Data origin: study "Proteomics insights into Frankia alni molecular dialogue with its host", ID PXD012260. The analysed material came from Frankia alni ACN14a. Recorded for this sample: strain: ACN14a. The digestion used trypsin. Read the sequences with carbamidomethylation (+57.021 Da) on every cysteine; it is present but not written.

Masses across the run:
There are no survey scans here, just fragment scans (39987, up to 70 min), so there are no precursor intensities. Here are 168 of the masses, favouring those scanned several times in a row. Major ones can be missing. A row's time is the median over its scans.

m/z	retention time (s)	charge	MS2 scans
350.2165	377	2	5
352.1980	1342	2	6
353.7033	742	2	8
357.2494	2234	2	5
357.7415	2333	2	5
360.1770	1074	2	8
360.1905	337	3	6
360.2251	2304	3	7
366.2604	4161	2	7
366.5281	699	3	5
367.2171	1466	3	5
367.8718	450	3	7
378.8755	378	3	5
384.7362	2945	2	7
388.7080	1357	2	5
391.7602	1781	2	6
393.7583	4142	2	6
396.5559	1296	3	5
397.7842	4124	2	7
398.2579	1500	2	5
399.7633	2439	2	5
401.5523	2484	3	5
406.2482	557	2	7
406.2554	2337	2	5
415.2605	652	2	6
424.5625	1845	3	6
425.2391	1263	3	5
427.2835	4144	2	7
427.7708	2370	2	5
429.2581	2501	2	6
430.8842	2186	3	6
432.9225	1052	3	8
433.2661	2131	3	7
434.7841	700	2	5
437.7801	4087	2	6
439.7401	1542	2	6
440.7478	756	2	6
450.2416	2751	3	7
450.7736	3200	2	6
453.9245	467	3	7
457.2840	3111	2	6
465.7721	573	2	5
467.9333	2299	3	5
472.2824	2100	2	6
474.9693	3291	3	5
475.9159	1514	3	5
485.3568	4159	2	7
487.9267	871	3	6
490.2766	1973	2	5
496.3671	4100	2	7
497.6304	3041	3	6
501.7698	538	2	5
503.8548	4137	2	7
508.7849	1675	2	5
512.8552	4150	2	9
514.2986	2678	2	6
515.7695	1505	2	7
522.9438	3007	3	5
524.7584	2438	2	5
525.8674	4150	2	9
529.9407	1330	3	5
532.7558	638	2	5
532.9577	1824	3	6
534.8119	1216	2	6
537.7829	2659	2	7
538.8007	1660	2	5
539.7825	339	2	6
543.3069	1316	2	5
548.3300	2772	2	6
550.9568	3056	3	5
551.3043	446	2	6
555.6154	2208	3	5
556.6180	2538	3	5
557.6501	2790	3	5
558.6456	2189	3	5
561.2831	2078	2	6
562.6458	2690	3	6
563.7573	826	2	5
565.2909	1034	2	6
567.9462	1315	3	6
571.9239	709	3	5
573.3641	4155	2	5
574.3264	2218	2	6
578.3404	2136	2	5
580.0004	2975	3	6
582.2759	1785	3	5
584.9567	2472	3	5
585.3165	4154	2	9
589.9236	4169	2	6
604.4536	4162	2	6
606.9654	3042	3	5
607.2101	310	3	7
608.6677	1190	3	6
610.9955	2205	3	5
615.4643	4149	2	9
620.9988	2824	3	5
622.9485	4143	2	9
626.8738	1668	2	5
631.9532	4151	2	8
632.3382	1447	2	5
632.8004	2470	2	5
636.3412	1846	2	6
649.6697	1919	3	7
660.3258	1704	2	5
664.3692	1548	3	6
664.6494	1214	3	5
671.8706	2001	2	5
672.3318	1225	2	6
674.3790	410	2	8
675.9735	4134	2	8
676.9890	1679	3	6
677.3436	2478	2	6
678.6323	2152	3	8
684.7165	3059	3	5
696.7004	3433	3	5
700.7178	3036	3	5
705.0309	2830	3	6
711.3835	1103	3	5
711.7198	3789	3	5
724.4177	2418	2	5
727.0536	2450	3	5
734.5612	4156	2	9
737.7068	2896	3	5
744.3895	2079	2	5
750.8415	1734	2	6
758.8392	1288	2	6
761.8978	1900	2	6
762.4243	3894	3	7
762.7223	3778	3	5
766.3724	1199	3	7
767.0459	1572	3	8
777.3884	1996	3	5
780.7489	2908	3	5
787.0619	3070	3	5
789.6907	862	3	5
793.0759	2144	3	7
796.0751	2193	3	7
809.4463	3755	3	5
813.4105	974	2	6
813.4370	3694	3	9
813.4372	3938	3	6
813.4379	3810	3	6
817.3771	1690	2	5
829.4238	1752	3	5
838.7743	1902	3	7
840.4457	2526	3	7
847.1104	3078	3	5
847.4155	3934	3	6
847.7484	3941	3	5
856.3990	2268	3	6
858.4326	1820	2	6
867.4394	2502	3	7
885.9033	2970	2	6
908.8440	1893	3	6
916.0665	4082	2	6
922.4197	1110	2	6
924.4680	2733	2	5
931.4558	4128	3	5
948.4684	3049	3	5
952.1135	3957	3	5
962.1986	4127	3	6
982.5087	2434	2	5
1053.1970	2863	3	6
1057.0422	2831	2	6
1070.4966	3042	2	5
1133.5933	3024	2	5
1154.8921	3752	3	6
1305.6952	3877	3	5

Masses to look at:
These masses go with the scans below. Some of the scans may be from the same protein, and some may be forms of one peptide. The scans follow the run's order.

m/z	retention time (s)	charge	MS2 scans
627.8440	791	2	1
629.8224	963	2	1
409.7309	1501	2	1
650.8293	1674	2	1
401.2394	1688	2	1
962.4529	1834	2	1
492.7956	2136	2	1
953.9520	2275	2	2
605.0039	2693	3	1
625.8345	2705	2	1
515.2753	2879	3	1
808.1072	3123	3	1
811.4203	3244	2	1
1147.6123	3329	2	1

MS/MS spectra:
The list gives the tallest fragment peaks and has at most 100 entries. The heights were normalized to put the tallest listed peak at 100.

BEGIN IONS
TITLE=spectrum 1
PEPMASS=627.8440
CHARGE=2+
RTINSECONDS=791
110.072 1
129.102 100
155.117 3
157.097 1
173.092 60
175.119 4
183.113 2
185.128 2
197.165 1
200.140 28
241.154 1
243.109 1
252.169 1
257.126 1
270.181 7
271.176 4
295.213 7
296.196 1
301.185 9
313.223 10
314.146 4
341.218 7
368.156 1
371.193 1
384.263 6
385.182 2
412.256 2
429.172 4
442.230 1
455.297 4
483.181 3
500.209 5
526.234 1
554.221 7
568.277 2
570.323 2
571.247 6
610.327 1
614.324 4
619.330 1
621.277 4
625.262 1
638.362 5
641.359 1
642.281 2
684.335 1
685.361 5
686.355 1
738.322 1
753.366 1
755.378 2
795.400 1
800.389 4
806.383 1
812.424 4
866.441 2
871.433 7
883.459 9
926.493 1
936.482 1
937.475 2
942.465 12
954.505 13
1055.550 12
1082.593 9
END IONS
Annotated peaks:
| m/z | ion |
|---|---|
| 173.092 | y2 |
| 200.140 | b2 |
| 954.505 | b11 |
| 942.465 | y11 |
| 1055.550 | y12 |
| 313.223 | b3 |
| 301.185 | y3 |
| 883.459 | b10 |
| 1082.593 | b12 |
| 871.433 | y10 |
| 295.213 | b3-H2O |
| 384.263 | b4 |
| 685.361 | y8 |
| 455.297 | b5 |
| 314.146 | internal AGNA |
| 812.424 | b9 |
| 800.389 | y9 |
| 271.176 | internal AAK |
| 614.324 | y7 |
| 570.323 | b6 |
| 866.441 | b10-NH3 |
| 185.128 | internal LA |
| 937.475 | b11-NH3 |
| 183.113 | b2-NH3 |
| 243.109 | internal AGN |
| 619.330 | precursor-NH3++ |
| 442.230 | b10++ |
| 795.400 | b9-NH3 |
| 641.359 | b7 |
| 296.196 | b3-NH3 |
| 371.193 | internal LAAD |
| 257.126 | internal NAA |
| 936.482 | b11-H2O |
Shortlist:
  AKLAADAGNAAKPG: 0.98
Source protein: YbjN domain-containing protein (FRAAL0949, Q0RS50)

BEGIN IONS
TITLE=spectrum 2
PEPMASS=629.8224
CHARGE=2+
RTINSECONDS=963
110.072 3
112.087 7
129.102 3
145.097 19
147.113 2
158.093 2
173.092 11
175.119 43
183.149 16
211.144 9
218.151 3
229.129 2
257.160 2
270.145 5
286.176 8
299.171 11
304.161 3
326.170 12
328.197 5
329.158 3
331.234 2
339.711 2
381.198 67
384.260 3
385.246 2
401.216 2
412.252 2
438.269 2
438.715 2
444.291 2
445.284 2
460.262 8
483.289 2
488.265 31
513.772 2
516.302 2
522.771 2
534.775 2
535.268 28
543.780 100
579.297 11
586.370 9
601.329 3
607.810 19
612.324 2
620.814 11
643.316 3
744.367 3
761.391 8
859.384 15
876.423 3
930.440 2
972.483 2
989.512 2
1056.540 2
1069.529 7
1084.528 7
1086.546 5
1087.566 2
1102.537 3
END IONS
Annotated peaks:
| m/z | ion |
|---|---|
| 543.780 | y9++ |
| 381.198 | y6++ |
| 175.119 | y1 |
| 535.268 | y9-NH3++ |
| 145.097 | a2 |
| 183.149 | internal PI-CO |
| 859.384 | y7-NH3 |
| 326.170 | internal PID |
| 579.297 | y10++ |
| 173.092 | b2 |
| 620.814 | precursor-H2O++ |
| 211.144 | internal PI |
| 460.262 | y3 |
| 761.391 | y6 |
| 1069.529 | y9-NH3 |
| 1084.528 | b10 |
| 112.087 | immonium R-NH3 |
| 270.145 | b3 |
| 1086.546 | y9 |
| 643.316 | y5-NH3 |
| 876.423 | y7 |
| 304.161 | y2 |
| 744.367 | y6-NH3 |
| 972.483 | y8-NH3 |
| 158.093 | y1-NH3 |
| 534.775 | y9-H2O++ |
| 438.715 | y7++ |
Shortlist:
  TAPIDTAERER: 0.99
Source protein: YbjN domain-containing protein (FRAAL0949, Q0RS50)

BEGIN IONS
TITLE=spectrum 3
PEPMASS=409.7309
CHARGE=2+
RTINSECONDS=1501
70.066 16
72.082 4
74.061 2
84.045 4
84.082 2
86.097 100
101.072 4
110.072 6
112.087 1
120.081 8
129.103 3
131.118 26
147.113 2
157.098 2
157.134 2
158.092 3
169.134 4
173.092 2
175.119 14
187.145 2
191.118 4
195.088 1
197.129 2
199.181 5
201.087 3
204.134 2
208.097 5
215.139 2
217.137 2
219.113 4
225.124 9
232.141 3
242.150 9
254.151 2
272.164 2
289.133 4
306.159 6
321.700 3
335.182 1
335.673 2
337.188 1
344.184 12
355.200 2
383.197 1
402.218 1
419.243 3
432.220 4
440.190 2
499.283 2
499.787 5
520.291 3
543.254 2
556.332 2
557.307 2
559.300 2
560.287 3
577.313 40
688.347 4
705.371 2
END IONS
Annotated peaks:
| m/z | ion |
|---|---|
| 86.097 | immonium L/I |
| 577.313 | y5 |
| 175.119 | y1 |
| 344.184 | y6-H2O++ |
| 242.150 | b2 |
| 225.124 | b2-NH3 |
| 306.159 | y2 |
| 84.045 | immonium Q-NH3 |
| 688.347 | y6-NH3 |
| 101.072 | immonium Q |
| 289.133 | y2-NH3 |
| 419.243 | y3 |
| 520.291 | y4 |
| 158.092 | y1-NH3 |
| 560.287 | y5-NH3 |
| 705.371 | y6 |
| 559.300 | y5-H2O |
| 187.145 | internal TL-CO |
| 74.061 | immonium T |
| 197.129 | internal TL-H2O |
| 215.139 | internal TL |
| 112.087 | immonium R-NH3 |
| 402.218 | y3-NH3 |
Shortlist:
  LQGTLMR: 0.99
Source protein: Integral membrane protein (FRAAL5159, Q0RFE6)

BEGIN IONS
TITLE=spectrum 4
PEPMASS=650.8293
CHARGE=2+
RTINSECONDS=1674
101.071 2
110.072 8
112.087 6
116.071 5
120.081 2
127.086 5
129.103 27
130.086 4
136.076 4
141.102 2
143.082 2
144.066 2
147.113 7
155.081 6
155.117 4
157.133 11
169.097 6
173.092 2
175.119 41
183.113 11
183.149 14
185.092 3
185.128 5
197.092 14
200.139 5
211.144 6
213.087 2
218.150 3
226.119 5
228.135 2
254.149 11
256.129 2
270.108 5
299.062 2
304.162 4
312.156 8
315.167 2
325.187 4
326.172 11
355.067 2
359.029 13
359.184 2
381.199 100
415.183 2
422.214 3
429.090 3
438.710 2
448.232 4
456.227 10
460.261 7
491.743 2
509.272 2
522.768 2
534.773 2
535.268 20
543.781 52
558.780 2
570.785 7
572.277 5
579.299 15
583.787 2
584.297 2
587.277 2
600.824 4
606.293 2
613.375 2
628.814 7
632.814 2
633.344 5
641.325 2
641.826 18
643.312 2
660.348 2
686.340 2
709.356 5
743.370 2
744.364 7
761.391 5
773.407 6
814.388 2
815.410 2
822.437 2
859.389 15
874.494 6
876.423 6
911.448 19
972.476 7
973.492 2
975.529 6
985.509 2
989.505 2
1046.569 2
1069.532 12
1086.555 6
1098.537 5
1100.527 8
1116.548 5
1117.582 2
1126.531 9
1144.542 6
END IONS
Compared with scan 2, the neutral mass is about 42.01 Da heavier. Recurring here: scan 2's y3, y6, y6++, y7, y7++, y9, y9++ and y10++. Moved by the same mass: scan 2's b3 to 312.156, b10 to 1126.531.
Annotated peaks:
| m/z | ion |
|---|---|
| 381.199 | y6++ |
| 543.781 | y9++ |
| 175.119 | y1 |
| 535.268 | y9-NH3++ |
| 641.826 | precursor-H2O++ |
| 579.299 | y10++ |
| 859.389 | y7-NH3 |
| 183.149 | internal PI-CO |
| 197.092 | b2-H2O |
| 1069.532 | y9-NH3 |
| 326.172 | internal PID |
| 1126.531 | b10 |
| 312.156 | b3 |
| 972.476 | y8-NH3 |
| 570.785 | y10-NH3++ |
| 744.364 | y6-NH3 |
| 460.261 | y3 |
| 169.097 | internal AP |
| 155.081 | internal TA-H2O |
| 112.087 | immonium R-NH3 |
| 876.423 | y7 |
| 1086.555 | y9 |
| 211.144 | internal PI |
| 761.391 | y6 |
| 572.277 | y4-NH3 |
| 1098.537 | a10 |
| 116.071 | a1 |
| 304.162 | y2 |
| 989.505 | y8 |
| 660.348 | y5 |
| 534.773 | y9-H2O++ |
| 438.710 | y7++ |
| 141.102 | internal AP-CO |
| 173.092 | internal TA |
| 144.066 | b1 |
| 643.312 | y5-NH3 |
Shortlist:
  [Acetyl]-TAPIDTAERER: 0.99
Source protein: YbjN domain-containing protein (FRAAL0949, Q0RS50)

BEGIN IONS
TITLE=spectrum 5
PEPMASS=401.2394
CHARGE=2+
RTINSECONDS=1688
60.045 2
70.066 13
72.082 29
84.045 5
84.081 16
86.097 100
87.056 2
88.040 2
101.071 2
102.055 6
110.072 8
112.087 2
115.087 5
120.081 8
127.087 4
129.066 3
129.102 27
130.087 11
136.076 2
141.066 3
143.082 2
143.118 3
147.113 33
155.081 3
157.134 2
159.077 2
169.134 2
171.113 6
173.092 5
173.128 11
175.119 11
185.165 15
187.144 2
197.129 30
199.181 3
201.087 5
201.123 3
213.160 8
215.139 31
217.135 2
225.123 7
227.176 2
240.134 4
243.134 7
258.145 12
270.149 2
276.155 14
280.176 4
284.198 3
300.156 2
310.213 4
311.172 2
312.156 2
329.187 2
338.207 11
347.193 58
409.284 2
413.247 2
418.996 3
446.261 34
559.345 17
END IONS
Annotated peaks:
| m/z | ion |
|---|---|
| 86.097 | immonium L/I |
| 347.193 | y3 |
| 446.261 | y4 |
| 147.113 | y1 |
| 215.139 | a2 |
| 72.082 | immonium V |
| 129.102 | y1-H2O |
| 559.345 | y5 |
| 84.081 | immonium K-NH3 |
| 185.165 | internal LV-CO |
| 276.155 | y2 |
| 258.145 | y2-H2O |
| 130.087 | y1-NH3 |
| 338.207 | b3-H2O |
| 213.160 | internal LV |
| 243.134 | b2 |
| 225.123 | b2-H2O |
| 102.055 | a1 |
| 171.113 | internal VA |
| 201.087 | internal AE |
| 173.092 | internal AE-CO |
| 84.045 | immonium E-H2O |
| 280.176 | y5++ |
| 284.198 | internal LVA |
| 143.118 | internal VA-CO |
| 199.181 | internal LL-CO |
| 227.176 | internal LL |
| 300.156 | internal VAE |
Shortlist:
  ELLVAEK: 0.99
Source protein: Integral membrane protein (FRAAL5159, Q0RFE6)

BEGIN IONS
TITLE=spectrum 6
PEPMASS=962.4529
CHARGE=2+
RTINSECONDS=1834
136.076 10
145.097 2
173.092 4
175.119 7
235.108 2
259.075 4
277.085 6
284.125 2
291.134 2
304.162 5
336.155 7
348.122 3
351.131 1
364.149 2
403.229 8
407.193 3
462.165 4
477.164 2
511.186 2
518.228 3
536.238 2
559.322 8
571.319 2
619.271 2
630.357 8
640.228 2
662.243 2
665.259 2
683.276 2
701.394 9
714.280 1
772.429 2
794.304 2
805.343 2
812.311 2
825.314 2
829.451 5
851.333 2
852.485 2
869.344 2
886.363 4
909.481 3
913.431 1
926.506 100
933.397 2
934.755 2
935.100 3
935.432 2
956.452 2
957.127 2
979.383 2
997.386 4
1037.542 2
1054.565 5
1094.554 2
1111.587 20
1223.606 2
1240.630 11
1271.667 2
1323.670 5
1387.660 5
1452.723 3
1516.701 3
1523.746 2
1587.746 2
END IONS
Annotated peaks:
| m/z | ion |
|---|---|
| 926.506 | y10 |
| 1111.587 | y12 |
| 1240.630 | y13 |
| 136.076 | immonium Y |
| 701.394 | y7 |
| 559.322 | y5 |
| 403.229 | y3 |
| 630.357 | y6 |
| 175.119 | y1 |
| 336.155 | b3 |
| 277.085 | internal EM[Oxidation] |
| 1323.670 | y14-CH4SO |
| 1054.565 | y11 |
| 1387.660 | y14 |
| 304.162 | y2 |
| 829.451 | y9 |
| 462.165 | internal M[Oxidation]EGQ |
| 259.075 | internal EM[Oxidation]-H2O |
| 173.092 | b2 |
| 997.386 | b9 |
| 348.122 | internal AEM[Oxidation] |
| 407.193 | b4 |
| 1516.701 | y15 |
| 518.228 | b5-H2O |
| 909.481 | y10-NH3 |
| 536.238 | b5 |
| 235.108 | internal AY |
| 772.429 | y8 |
| 665.259 | b6-H2O |
| 1587.746 | y16 |
| 511.186 | internal YAEM[Oxidation] |
| 812.311 | b7 |
| 364.149 | internal YAE |
| 145.097 | a2 |
| 933.397 | b9-CH4SO |
| 1523.746 | y16-CH4SO |
| 683.276 | b6 |
| 1094.554 | y12-NH3 |
| 1037.542 | y11-NH3 |
| 619.271 | b6-CH4SO |
| 477.164 | internal AEM[Oxidation]E |
| 851.333 | b8-H2O |
| 794.304 | b7-H2O |
| 1223.606 | y13-NH3 |
| 869.344 | b8 |
| 979.383 | b9-H2O |
Shortlist:
  TAYAEM[Oxidation]EGQPGAAAGVVER via the M+1 peak: 0.99
Source protein: Integral membrane protein (FRAAL5159, Q0RFE6)

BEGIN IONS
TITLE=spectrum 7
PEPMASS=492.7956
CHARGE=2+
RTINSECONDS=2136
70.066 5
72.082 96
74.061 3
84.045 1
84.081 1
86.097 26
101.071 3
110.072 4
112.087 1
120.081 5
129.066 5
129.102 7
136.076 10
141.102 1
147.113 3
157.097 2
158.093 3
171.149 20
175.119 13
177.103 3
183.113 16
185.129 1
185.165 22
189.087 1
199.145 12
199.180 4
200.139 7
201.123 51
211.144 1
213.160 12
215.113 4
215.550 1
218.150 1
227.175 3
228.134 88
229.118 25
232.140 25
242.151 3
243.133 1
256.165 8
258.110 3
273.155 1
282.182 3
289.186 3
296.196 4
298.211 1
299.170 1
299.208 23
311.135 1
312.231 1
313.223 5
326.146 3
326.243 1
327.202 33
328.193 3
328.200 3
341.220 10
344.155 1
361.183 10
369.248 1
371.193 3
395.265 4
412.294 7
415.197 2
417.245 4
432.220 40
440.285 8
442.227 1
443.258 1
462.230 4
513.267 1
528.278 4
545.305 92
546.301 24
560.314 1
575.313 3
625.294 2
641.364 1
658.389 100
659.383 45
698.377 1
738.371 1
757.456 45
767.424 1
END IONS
Annotated peaks:
| m/z | ion |
|---|---|
| 658.389 | y6 |
| 72.082 | immonium V |
| 545.305 | y5 |
| 228.134 | b3 |
| 757.456 | y7 |
| 432.220 | y4 |
| 327.202 | b4 |
| 86.097 | immonium L/I |
| 232.140 | y2 |
| 299.208 | a4 |
| 185.165 | internal VI-CO |
| 171.149 | internal VV-CO |
| 175.119 | y1 |
| 213.160 | internal VI |
| 199.145 | internal VV |
| 361.183 | y3 |
| 256.165 | internal GVV |
| 440.285 | b5 |
| 200.139 | a3 |
| 129.102 | internal GV-CO |
| 412.294 | a5 |
| 129.066 | b2 |
| 215.113 | y2-NH3 |
| 528.278 | y5-NH3 |
| 199.180 | internal II-CO |
| 158.093 | y1-NH3 |
| 371.193 | internal IAEG |
| 258.110 | internal AEG |
| 101.071 | a2 |
| 227.175 | internal II |
| 157.097 | internal GV |
| 415.197 | y4-NH3 |
| 112.087 | immonium R-NH3 |
| 641.364 | y6-NH3 |
| 326.243 | internal VII |
| 185.129 | internal IA |
| 344.155 | y3-NH3 |
| 298.211 | internal IIA |
| 273.155 | y5++ |
| 369.248 | internal GVVI |
| 312.231 | internal VVI |
| 84.045 | immonium E-H2O |
Shortlist:
  AGVVIIAEGR: 0.99
Source protein: Integral membrane protein (FRAAL5159, Q0RFE6)

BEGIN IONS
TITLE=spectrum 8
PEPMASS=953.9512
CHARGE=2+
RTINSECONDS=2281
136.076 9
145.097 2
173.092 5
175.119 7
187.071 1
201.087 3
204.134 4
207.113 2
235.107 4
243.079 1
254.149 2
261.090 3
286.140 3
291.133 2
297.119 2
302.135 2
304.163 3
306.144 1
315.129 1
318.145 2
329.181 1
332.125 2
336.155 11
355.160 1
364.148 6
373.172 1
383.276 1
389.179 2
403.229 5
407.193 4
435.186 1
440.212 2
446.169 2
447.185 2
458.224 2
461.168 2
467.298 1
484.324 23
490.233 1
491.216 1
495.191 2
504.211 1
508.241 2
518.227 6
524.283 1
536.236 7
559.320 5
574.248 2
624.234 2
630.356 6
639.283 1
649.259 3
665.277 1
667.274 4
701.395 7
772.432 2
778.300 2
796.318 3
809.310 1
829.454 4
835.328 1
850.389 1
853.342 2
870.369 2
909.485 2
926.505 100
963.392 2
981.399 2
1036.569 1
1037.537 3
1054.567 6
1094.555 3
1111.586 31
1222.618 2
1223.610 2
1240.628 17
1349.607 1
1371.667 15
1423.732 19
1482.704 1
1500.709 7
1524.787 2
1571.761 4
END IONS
Annotated peaks:
| m/z | ion |
|---|---|
| 926.505 | y10 |
| 1111.586 | y12 |
| 1240.628 | y13 |
| 1371.667 | y14 |
| 336.155 | b3 |
| 136.076 | immonium Y |
| 701.395 | y7 |
| 175.119 | y1 |
| 1500.709 | y15 |
| 536.236 | b5 |
| 518.227 | b5-H2O |
| 630.356 | y6 |
| 1054.567 | y11 |
| 364.148 | internal YAE |
| 403.229 | y3 |
| 173.092 | b2 |
| 559.320 | y5 |
| 829.454 | y9 |
| 235.107 | internal AY |
| 667.274 | b6 |
| 1571.761 | y16 |
| 407.193 | b4 |
| 796.318 | b7 |
| 261.090 | internal EM |
| 1094.555 | y12-NH3 |
| 201.087 | internal AE |
| 649.259 | b6-H2O |
| 1037.537 | y11-NH3 |
| 304.163 | y2 |
| 909.485 | y10-NH3 |
| 145.097 | a2 |
| 332.125 | internal AEM |
| 389.179 | b4-H2O |
| 772.432 | y8 |
| 981.399 | b9 |
| 207.113 | internal AY-CO |
| 318.145 | b3-H2O |
| 508.241 | a5 |
| 1223.610 | y13-NH3 |
| 446.169 | internal MEGQ |
| 1222.618 | y13-H2O |
| 495.191 | internal YAEM |
| 963.392 | b9-H2O |
| 297.119 | internal EGQ-H2O |
| 853.342 | b8 |
| 461.168 | internal AEME |
| 435.186 | internal AYAE |
| 243.079 | internal EM-H2O |
| 835.328 | b8-H2O |
| 187.071 | internal EG |
| 315.129 | internal EGQ |
| 306.144 | internal AYA |
| 1482.704 | y15-H2O |
| 639.283 | a6 |
Shortlist:
  TAYAEMEGQPGAAAGVVER: 0.99
Source protein: Integral membrane protein (FRAAL5159, Q0RFE6)

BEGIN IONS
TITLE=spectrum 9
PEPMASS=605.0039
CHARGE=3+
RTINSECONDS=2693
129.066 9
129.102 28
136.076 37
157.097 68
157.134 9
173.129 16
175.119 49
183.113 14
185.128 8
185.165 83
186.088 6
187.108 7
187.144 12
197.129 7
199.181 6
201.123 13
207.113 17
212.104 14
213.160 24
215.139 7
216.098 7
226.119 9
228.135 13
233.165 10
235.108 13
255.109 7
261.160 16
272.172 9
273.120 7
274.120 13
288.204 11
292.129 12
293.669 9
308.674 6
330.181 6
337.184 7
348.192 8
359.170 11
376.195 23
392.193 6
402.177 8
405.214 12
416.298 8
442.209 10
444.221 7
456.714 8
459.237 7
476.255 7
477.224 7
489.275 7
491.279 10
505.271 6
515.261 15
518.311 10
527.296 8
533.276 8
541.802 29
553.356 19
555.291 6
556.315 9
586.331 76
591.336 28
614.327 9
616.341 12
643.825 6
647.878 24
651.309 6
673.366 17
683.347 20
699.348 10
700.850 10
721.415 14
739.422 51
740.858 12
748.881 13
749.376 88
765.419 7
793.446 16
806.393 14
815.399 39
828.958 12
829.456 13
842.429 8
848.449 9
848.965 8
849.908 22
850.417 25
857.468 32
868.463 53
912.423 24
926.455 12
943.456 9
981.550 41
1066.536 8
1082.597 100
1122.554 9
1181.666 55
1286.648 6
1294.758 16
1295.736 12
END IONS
Annotated peaks:
| m/z | ion |
|---|---|
| 1082.597 | y9 |
| 157.097 | b2 |
| 1181.666 | y10 |
| 868.463 | y7 |
| 739.422 | y6 |
| 175.119 | y1 |
| 981.550 | y8 |
| 857.468 | y16++ |
| 541.802 | y9++ |
| 591.336 | y10++ |
| 129.102 | a2 |
| 647.878 | y11++ |
| 553.356 | y4 |
| 793.446 | y14++ |
| 1294.758 | y11 |
| 721.415 | y12++ |
| 829.456 | y15++ M+1 |
| 274.120 | internal GSF-H2O |
| 228.135 | b3 |
| 292.129 | internal GSF |
| 405.214 | internal GSFL |
| 828.958 | y15++ |
| 288.204 | y2 |
| 491.279 | y8++ |
| 614.327 | b7-H2O |
| 348.192 | internal SFL |
| 416.298 | y3 |
| 273.120 | internal GAGS |
| 216.098 | internal AGS |
| 186.088 | internal GAG |
| 330.181 | internal SFL-H2O |
Shortlist:
  VGAGSFLVTLEGEHKLR: 0.99
Source protein: YbjN domain-containing protein (FRAAL0949, Q0RS50)

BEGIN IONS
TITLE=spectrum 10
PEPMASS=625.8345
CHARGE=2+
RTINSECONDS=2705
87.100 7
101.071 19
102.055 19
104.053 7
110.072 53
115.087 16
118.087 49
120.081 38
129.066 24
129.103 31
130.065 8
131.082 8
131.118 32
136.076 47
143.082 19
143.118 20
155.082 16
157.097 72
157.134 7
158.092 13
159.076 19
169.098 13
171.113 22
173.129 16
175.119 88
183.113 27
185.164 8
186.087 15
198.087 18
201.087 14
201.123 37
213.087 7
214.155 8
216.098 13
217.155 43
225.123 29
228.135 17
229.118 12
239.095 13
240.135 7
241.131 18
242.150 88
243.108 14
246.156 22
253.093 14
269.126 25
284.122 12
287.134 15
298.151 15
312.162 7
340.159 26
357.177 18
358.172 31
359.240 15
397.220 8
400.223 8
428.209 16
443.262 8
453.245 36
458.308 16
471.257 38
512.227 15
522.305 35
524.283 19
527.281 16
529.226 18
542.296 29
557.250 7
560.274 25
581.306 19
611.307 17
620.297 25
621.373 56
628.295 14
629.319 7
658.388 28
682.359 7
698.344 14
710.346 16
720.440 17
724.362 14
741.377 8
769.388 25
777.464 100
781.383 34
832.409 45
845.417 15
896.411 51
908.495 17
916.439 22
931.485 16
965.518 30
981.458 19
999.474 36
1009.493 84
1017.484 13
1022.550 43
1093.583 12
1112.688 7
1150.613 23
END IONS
Annotated peaks:
| m/z | ion |
|---|---|
| 777.464 | y7 |
| 175.119 | y1 |
| 157.097 | b2 |
| 621.373 | y5 |
| 136.076 | immonium Y |
| 1022.550 | y10 |
| 522.305 | y4 |
| 129.103 | a2 |
| 965.518 | y9 |
| 1150.613 | y12 |
| 246.156 | y2 |
| 228.135 | b3 |
| 908.495 | y8 |
| 720.440 | y6 |
| 512.227 | b7-H2O |
| 359.240 | y3 |
| 186.087 | internal GAG |
| 243.108 | internal GAGG |
| 158.092 | y1-NH3 |
| 1093.583 | y11 |
| 104.053 | immonium M |
Shortlist:
  VGAGGMGVVYLAR via the M+1 peak: 0.90
Source protein: non-specific serine/threonine protein kinase (FRAAL6188, Q0RCL3)

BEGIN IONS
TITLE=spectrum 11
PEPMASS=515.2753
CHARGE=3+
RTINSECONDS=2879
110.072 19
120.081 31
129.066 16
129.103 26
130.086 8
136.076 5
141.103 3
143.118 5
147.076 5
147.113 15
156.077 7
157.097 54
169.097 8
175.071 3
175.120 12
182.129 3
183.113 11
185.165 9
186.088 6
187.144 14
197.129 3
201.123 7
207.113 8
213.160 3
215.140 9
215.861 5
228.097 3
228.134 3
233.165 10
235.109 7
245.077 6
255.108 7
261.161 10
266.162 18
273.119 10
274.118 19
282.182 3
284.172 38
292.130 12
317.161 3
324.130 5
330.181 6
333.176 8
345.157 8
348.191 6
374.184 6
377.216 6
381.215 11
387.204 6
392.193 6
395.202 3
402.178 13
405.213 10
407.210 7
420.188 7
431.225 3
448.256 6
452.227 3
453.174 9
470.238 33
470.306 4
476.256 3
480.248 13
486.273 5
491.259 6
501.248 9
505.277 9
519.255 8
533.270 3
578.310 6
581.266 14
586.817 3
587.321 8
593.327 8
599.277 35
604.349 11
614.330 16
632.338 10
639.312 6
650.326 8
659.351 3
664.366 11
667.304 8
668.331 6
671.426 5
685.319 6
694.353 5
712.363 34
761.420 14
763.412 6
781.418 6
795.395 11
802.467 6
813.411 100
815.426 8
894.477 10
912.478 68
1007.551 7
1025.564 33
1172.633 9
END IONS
Compared with scan 9, this peptide measures about 269.19 Da lighter. Shared peaks include scan 9's b2 and b3. Moved by the same mass: that scan's y3 to 147.113 (y1 here), y4 to 284.172 (y2 here), y6 to 470.238 (y4 here), y7 to 599.277 (y5 here), y8 to 712.363 (y6 here).
Annotated peaks:
| m/z | ion |
|---|---|
| 813.411 | y7 |
| 912.478 | y8 |
| 157.097 | b2 |
| 284.172 | y2 |
| 599.277 | y5 |
| 712.363 | y6 |
| 470.238 | y4 |
| 1025.564 | y9 |
| 120.081 | immonium F |
| 129.103 | a2 |
| 110.072 | immonium H |
| 274.118 | internal GSF-H2O |
| 266.162 | y2-H2O |
| 129.066 | internal GA |
| 614.330 | b7-H2O |
| 147.113 | y1 |
| 187.144 | internal TL-CO |
| 581.266 | y5-H2O |
| 292.130 | internal GSF |
| 795.395 | y7-H2O |
| 183.113 | internal VT-H2O |
| 604.349 | a7 |
| 273.119 | internal GAGS |
| 405.213 | internal GSFL |
| 233.165 | internal FL-CO |
| 894.477 | y8-H2O |
| 632.338 | b7 |
| 261.161 | internal FL |
| 453.174 | internal EGEH |
| 185.165 | internal LV-CO |
| 215.140 | internal TL |
| 1172.633 | y10 |
| 501.248 | b6-H2O |
| 207.113 | y3++ |
| 519.255 | b6 |
| 130.086 | y1-NH3 |
| 1007.551 | y9-H2O |
| 407.210 | y7++ |
| 201.123 | internal VT |
| 235.109 | internal SF |
| 330.181 | internal SFL-H2O |
| 186.088 | internal GAG |
| 491.259 | a6 |
| 578.310 | y10-NH3++ |
| 348.191 | internal SFL |
| 324.130 | internal GEH |
| 213.160 | internal LV |
| 228.134 | b3 |
| 452.227 | y4-H2O |
| 395.202 | y3-H2O |
| 197.129 | internal TL-H2O |
| 586.817 | y10++ |
Shortlist:
  VGAGSFLVTLEGEHK: 0.99
Source protein: YbjN domain-containing protein (FRAAL0949, Q0RS50)

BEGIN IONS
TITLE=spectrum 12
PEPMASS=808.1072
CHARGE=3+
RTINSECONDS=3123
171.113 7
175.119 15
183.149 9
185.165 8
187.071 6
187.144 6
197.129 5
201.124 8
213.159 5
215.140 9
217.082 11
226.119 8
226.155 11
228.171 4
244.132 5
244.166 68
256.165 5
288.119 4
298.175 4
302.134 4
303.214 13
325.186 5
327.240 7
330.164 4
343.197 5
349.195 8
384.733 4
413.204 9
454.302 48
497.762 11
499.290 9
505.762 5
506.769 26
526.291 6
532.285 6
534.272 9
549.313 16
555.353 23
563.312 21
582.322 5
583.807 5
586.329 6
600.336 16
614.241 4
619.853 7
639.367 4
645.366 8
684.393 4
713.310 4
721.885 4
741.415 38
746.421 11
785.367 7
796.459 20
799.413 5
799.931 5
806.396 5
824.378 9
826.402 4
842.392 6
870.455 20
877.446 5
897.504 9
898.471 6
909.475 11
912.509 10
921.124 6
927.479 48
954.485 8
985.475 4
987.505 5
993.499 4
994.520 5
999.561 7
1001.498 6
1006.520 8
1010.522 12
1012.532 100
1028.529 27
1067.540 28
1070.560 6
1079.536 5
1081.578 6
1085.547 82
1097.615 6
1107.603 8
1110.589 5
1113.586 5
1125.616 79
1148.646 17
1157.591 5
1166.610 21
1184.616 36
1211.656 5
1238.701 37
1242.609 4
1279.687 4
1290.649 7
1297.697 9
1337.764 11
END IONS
Annotated peaks:
| m/z | ion |
|---|---|
| 1012.532 | b10 |
| 1085.547 | y11 |
| 1125.616 | b11 |
| 244.166 | y2 |
| 454.302 | y4 |
| 927.479 | y9 |
| 741.415 | y7 |
| 1238.701 | b12 |
| 1184.616 | y12 |
| 1067.540 | y11-H2O |
| 1028.529 | y10 |
| 506.769 | b10++ |
| 555.353 | y5 |
| 1166.610 | y12-H2O |
| 563.312 | b11++ |
| 870.455 | y8 |
| 796.459 | b8 |
| 600.336 | b6 |
| 1010.522 | y10-H2O |
| 226.155 | y2-H2O |
| 909.475 | y9-H2O |
| 497.762 | b10-H2O++ |
| 1337.764 | b13 |
| 217.082 | internal DT |
| 413.204 | internal DTPV |
| 534.272 | y11-H2O++ |
| 499.290 | b5 |
| 1297.697 | y13 |
| 897.504 | b9 |
| 201.124 | internal VT |
| 1107.603 | b11-H2O |
| 185.165 | internal IV-CO |
| 349.195 | b7++ |
| 327.240 | b3 |
| 619.853 | b12++ |
| 526.291 | internal PVTDI |
| 187.071 | internal GE |
| 1097.615 | a11 |
| 994.520 | b10-H2O |
| 197.129 | internal PV |
| 256.165 | internal VVG |
| 583.807 | y12-H2O++ |
| 1211.656 | precursor++ |
| 582.322 | b6-H2O |
| 213.159 | internal IV |
| 505.762 | y10-H2O++ |
| 684.393 | y6 |
| 298.175 | internal TPV |
| 228.171 | b2 |
| 1279.687 | y13-H2O |
| 330.164 | internal TDI |
| 288.119 | internal TGE |
Shortlist:
  KVVGDTPVTDIIVGTGEGETPLPK: 0.99
Source protein: Integral membrane protein (FRAAL5159, Q0RFE6)

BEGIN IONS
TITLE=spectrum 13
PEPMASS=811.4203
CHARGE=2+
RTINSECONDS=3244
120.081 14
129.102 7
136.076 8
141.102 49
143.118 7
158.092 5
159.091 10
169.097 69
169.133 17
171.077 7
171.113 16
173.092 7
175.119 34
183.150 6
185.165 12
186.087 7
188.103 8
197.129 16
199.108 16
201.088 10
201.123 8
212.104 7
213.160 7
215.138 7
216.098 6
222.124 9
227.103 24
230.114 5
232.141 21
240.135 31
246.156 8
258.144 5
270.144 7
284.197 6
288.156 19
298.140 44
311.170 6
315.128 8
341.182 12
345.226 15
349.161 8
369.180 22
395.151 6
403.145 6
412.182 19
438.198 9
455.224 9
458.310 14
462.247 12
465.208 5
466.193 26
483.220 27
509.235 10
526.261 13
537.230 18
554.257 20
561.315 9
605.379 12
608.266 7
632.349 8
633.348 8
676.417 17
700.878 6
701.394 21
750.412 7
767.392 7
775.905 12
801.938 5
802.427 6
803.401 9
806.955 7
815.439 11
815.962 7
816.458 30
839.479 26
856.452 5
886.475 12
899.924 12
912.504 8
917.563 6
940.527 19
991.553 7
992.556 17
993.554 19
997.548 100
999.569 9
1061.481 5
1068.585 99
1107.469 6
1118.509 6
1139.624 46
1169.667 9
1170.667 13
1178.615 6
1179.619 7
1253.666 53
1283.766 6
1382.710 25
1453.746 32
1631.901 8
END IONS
Annotated peaks:
| m/z | ion |
|---|---|
| 997.548 | y9 |
| 1068.585 | y10 |
| 169.097 | b2 |
| 1253.666 | y12 |
| 141.102 | a2 |
| 1139.624 | y11 |
| 298.140 | internal PAE |
| 175.119 | y1 |
| 1453.746 | y14 |
| 240.135 | b3 |
| 483.220 | b5 |
| 466.193 | b5-NH3 |
| 839.479 | y7 |
| 1382.710 | y13 |
| 369.180 | b4 |
| 232.141 | y2 |
| 554.257 | b6 |
| 412.182 | internal PAEN |
| 940.527 | y8 |
| 537.230 | b6-NH3 |
| 676.417 | y6 |
| 345.226 | y3 |
| 458.310 | y4 |
| 120.081 | immonium F |
| 526.261 | a6 |
| 605.379 | y5 |
| 341.182 | a4 |
| 775.905 | y15++ |
| 201.088 | internal AE |
| 222.124 | b3-H2O |
| 455.224 | a5 |
| 561.315 | y11-H2O++ |
| 315.128 | internal AEN |
| 136.076 | immonium Y |
| 767.392 | y15-NH3++ |
| 608.266 | b7-NH3 |
| 186.087 | internal NA |
| 173.092 | internal AE-CO |
| 212.104 | internal AGT-H2O |
| 465.208 | b5-H2O |
| 230.114 | internal AGT |
| 158.092 | y1-NH3 |
Shortlist:
  APAENAAGTYAFLLGR: 0.99
Source protein: YbjN domain-containing protein (FRAAL0949, Q0RS50)
Another precursor seems to contribute: LGLSADEIPGGHLVALANPSAVTAR (3+), giving b2 171.113, y2 246.156, b3 284.197, y7 701.394, y8 815.439, y9 886.475, y12 1169.667

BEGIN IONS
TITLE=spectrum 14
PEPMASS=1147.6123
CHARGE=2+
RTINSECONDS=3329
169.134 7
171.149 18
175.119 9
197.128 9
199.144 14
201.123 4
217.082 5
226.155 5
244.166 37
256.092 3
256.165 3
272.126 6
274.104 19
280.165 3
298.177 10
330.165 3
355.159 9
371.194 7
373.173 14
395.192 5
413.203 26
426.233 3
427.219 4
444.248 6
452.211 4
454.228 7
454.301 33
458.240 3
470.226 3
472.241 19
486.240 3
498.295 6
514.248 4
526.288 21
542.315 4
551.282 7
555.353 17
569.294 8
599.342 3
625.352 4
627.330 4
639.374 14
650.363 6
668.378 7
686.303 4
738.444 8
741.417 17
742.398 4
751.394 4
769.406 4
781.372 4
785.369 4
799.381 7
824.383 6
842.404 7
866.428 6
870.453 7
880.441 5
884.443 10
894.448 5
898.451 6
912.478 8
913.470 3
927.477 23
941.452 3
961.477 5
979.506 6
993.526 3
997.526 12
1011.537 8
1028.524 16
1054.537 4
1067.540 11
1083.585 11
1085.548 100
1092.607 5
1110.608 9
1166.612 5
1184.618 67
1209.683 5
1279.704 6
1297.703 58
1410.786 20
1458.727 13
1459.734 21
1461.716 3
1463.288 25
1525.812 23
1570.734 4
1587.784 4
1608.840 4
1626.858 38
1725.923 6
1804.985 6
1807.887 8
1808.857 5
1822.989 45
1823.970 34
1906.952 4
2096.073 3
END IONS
Relative to scan 12, the neutral mass is about 128.09 Da lighter. Recurring here: scan 12's y5, y7, y8, y9, y10, y11, y12 and y13. Moved by the same mass: scan 12's b3 to 199.144 (b2 here), b5 to 371.194 (b4 here), b6 to 472.241 (b5 here), b9 to 769.406 (b8 here), b10 to 884.443 (b9 here).
Annotated peaks:
| m/z | ion |
|---|---|
| 1085.548 | y11 |
| 1184.618 | y12 |
| 1297.703 | y13 |
| 1822.989 | y18 |
| 1626.858 | y16 |
| 244.166 | y2 |
| 454.301 | y4 |
| 413.203 | internal DTPV |
| 927.477 | y9 |
| 1525.812 | y15 |
| 526.288 | internal PVTDI |
| 1410.786 | y14 |
| 472.241 | b5 |
| 274.104 | internal GDT |
| 171.149 | a2 |
| 555.353 | y5 |
| 741.417 | y7 |
| 1028.524 | y10 |
| 199.144 | b2 |
| 639.374 | internal PVTDII |
| 373.173 | internal VGDT |
| 997.526 | b10 |
| 1067.540 | y11-H2O |
| 884.443 | b9 |
| 298.177 | internal TPV |
| 1110.608 | b11 |
| 197.128 | internal PV |
| 569.294 | b6 |
| 870.453 | y8 |
| 454.228 | b5-H2O |
| 551.282 | b6-H2O |
| 371.194 | b4 |
| 169.134 | internal PV-CO |
| 272.126 | internal VGD |
| 1804.985 | y18-H2O |
| 979.506 | b10-H2O |
| 1725.923 | y17 |
| 1279.704 | y13-H2O |
| 444.248 | a5 |
| 866.428 | b9-H2O |
| 1166.612 | y12-H2O |
| 226.155 | y2-H2O |
| 1209.683 | b12 |
| 217.082 | internal DT |
| 1092.607 | b11-H2O |
| 1608.840 | y16-H2O |
| 769.406 | b8 |
| 751.394 | b8-H2O |
| 201.123 | internal VT |
| 2096.073 | y21 |
| 256.092 | internal GDT-H2O |
| 256.165 | b3 |
| 330.165 | internal TDI |
| 280.165 | internal TPV-H2O |
Shortlist:
  VVGDTPVTDIIVGTGEGETPLPK: 0.99
Source protein: Integral membrane protein (FRAAL5159, Q0RFE6)

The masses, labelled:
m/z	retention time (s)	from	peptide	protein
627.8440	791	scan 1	AKLAADAGNAAKPG	YbjN domain-containing protein (Q0RS50)
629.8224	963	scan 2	TAPIDTAERER	YbjN domain-containing protein (Q0RS50)
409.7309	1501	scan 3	LQGTLMR	Integral membrane protein (Q0RFE6)
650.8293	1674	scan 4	[Acetyl]-TAPIDTAERER	YbjN domain-containing protein (Q0RS50)
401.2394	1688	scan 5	ELLVAEK	Integral membrane protein (Q0RFE6)
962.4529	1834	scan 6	TAYAEM[Oxidation]EGQPGAAAGVVER via the M+1 peak	Integral membrane protein (Q0RFE6)
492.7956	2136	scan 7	AGVVIIAEGR	Integral membrane protein (Q0RFE6)
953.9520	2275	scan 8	TAYAEMEGQPGAAAGVVER	Integral membrane protein (Q0RFE6)
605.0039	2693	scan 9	VGAGSFLVTLEGEHKLR	YbjN domain-containing protein (Q0RS50)
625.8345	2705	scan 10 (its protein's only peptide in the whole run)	VGAGGMGVVYLAR via the M+1 peak	non-specific serine/threonine protein kinase (Q0RCL3) (rests on one peptide)
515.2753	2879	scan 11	VGAGSFLVTLEGEHK	YbjN domain-containing protein (Q0RS50)
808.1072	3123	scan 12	KVVGDTPVTDIIVGTGEGETPLPK	Integral membrane protein (Q0RFE6)
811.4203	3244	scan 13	APAENAAGTYAFLLGR	YbjN domain-containing protein (Q0RS50)
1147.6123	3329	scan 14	VVGDTPVTDIIVGTGEGETPLPK	Integral membrane protein (Q0RFE6)

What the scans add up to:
- Scans 1, 2, 4, 9, 11 and 13: 5 peptides of YbjN domain-containing protein (FRAAL0949, Q0RS50). These scans cover residues 2-12, 31-47, 68-83 and 151-164 of its 164 residues.
- Scans 3, 5, 6, 7, 8, 12 and 14: 6 peptides of Integral membrane protein (FRAAL5159, Q0RFE6). These scans cover residues 157-175, 202-211, 217-223 and 228-258 of its 301 residues.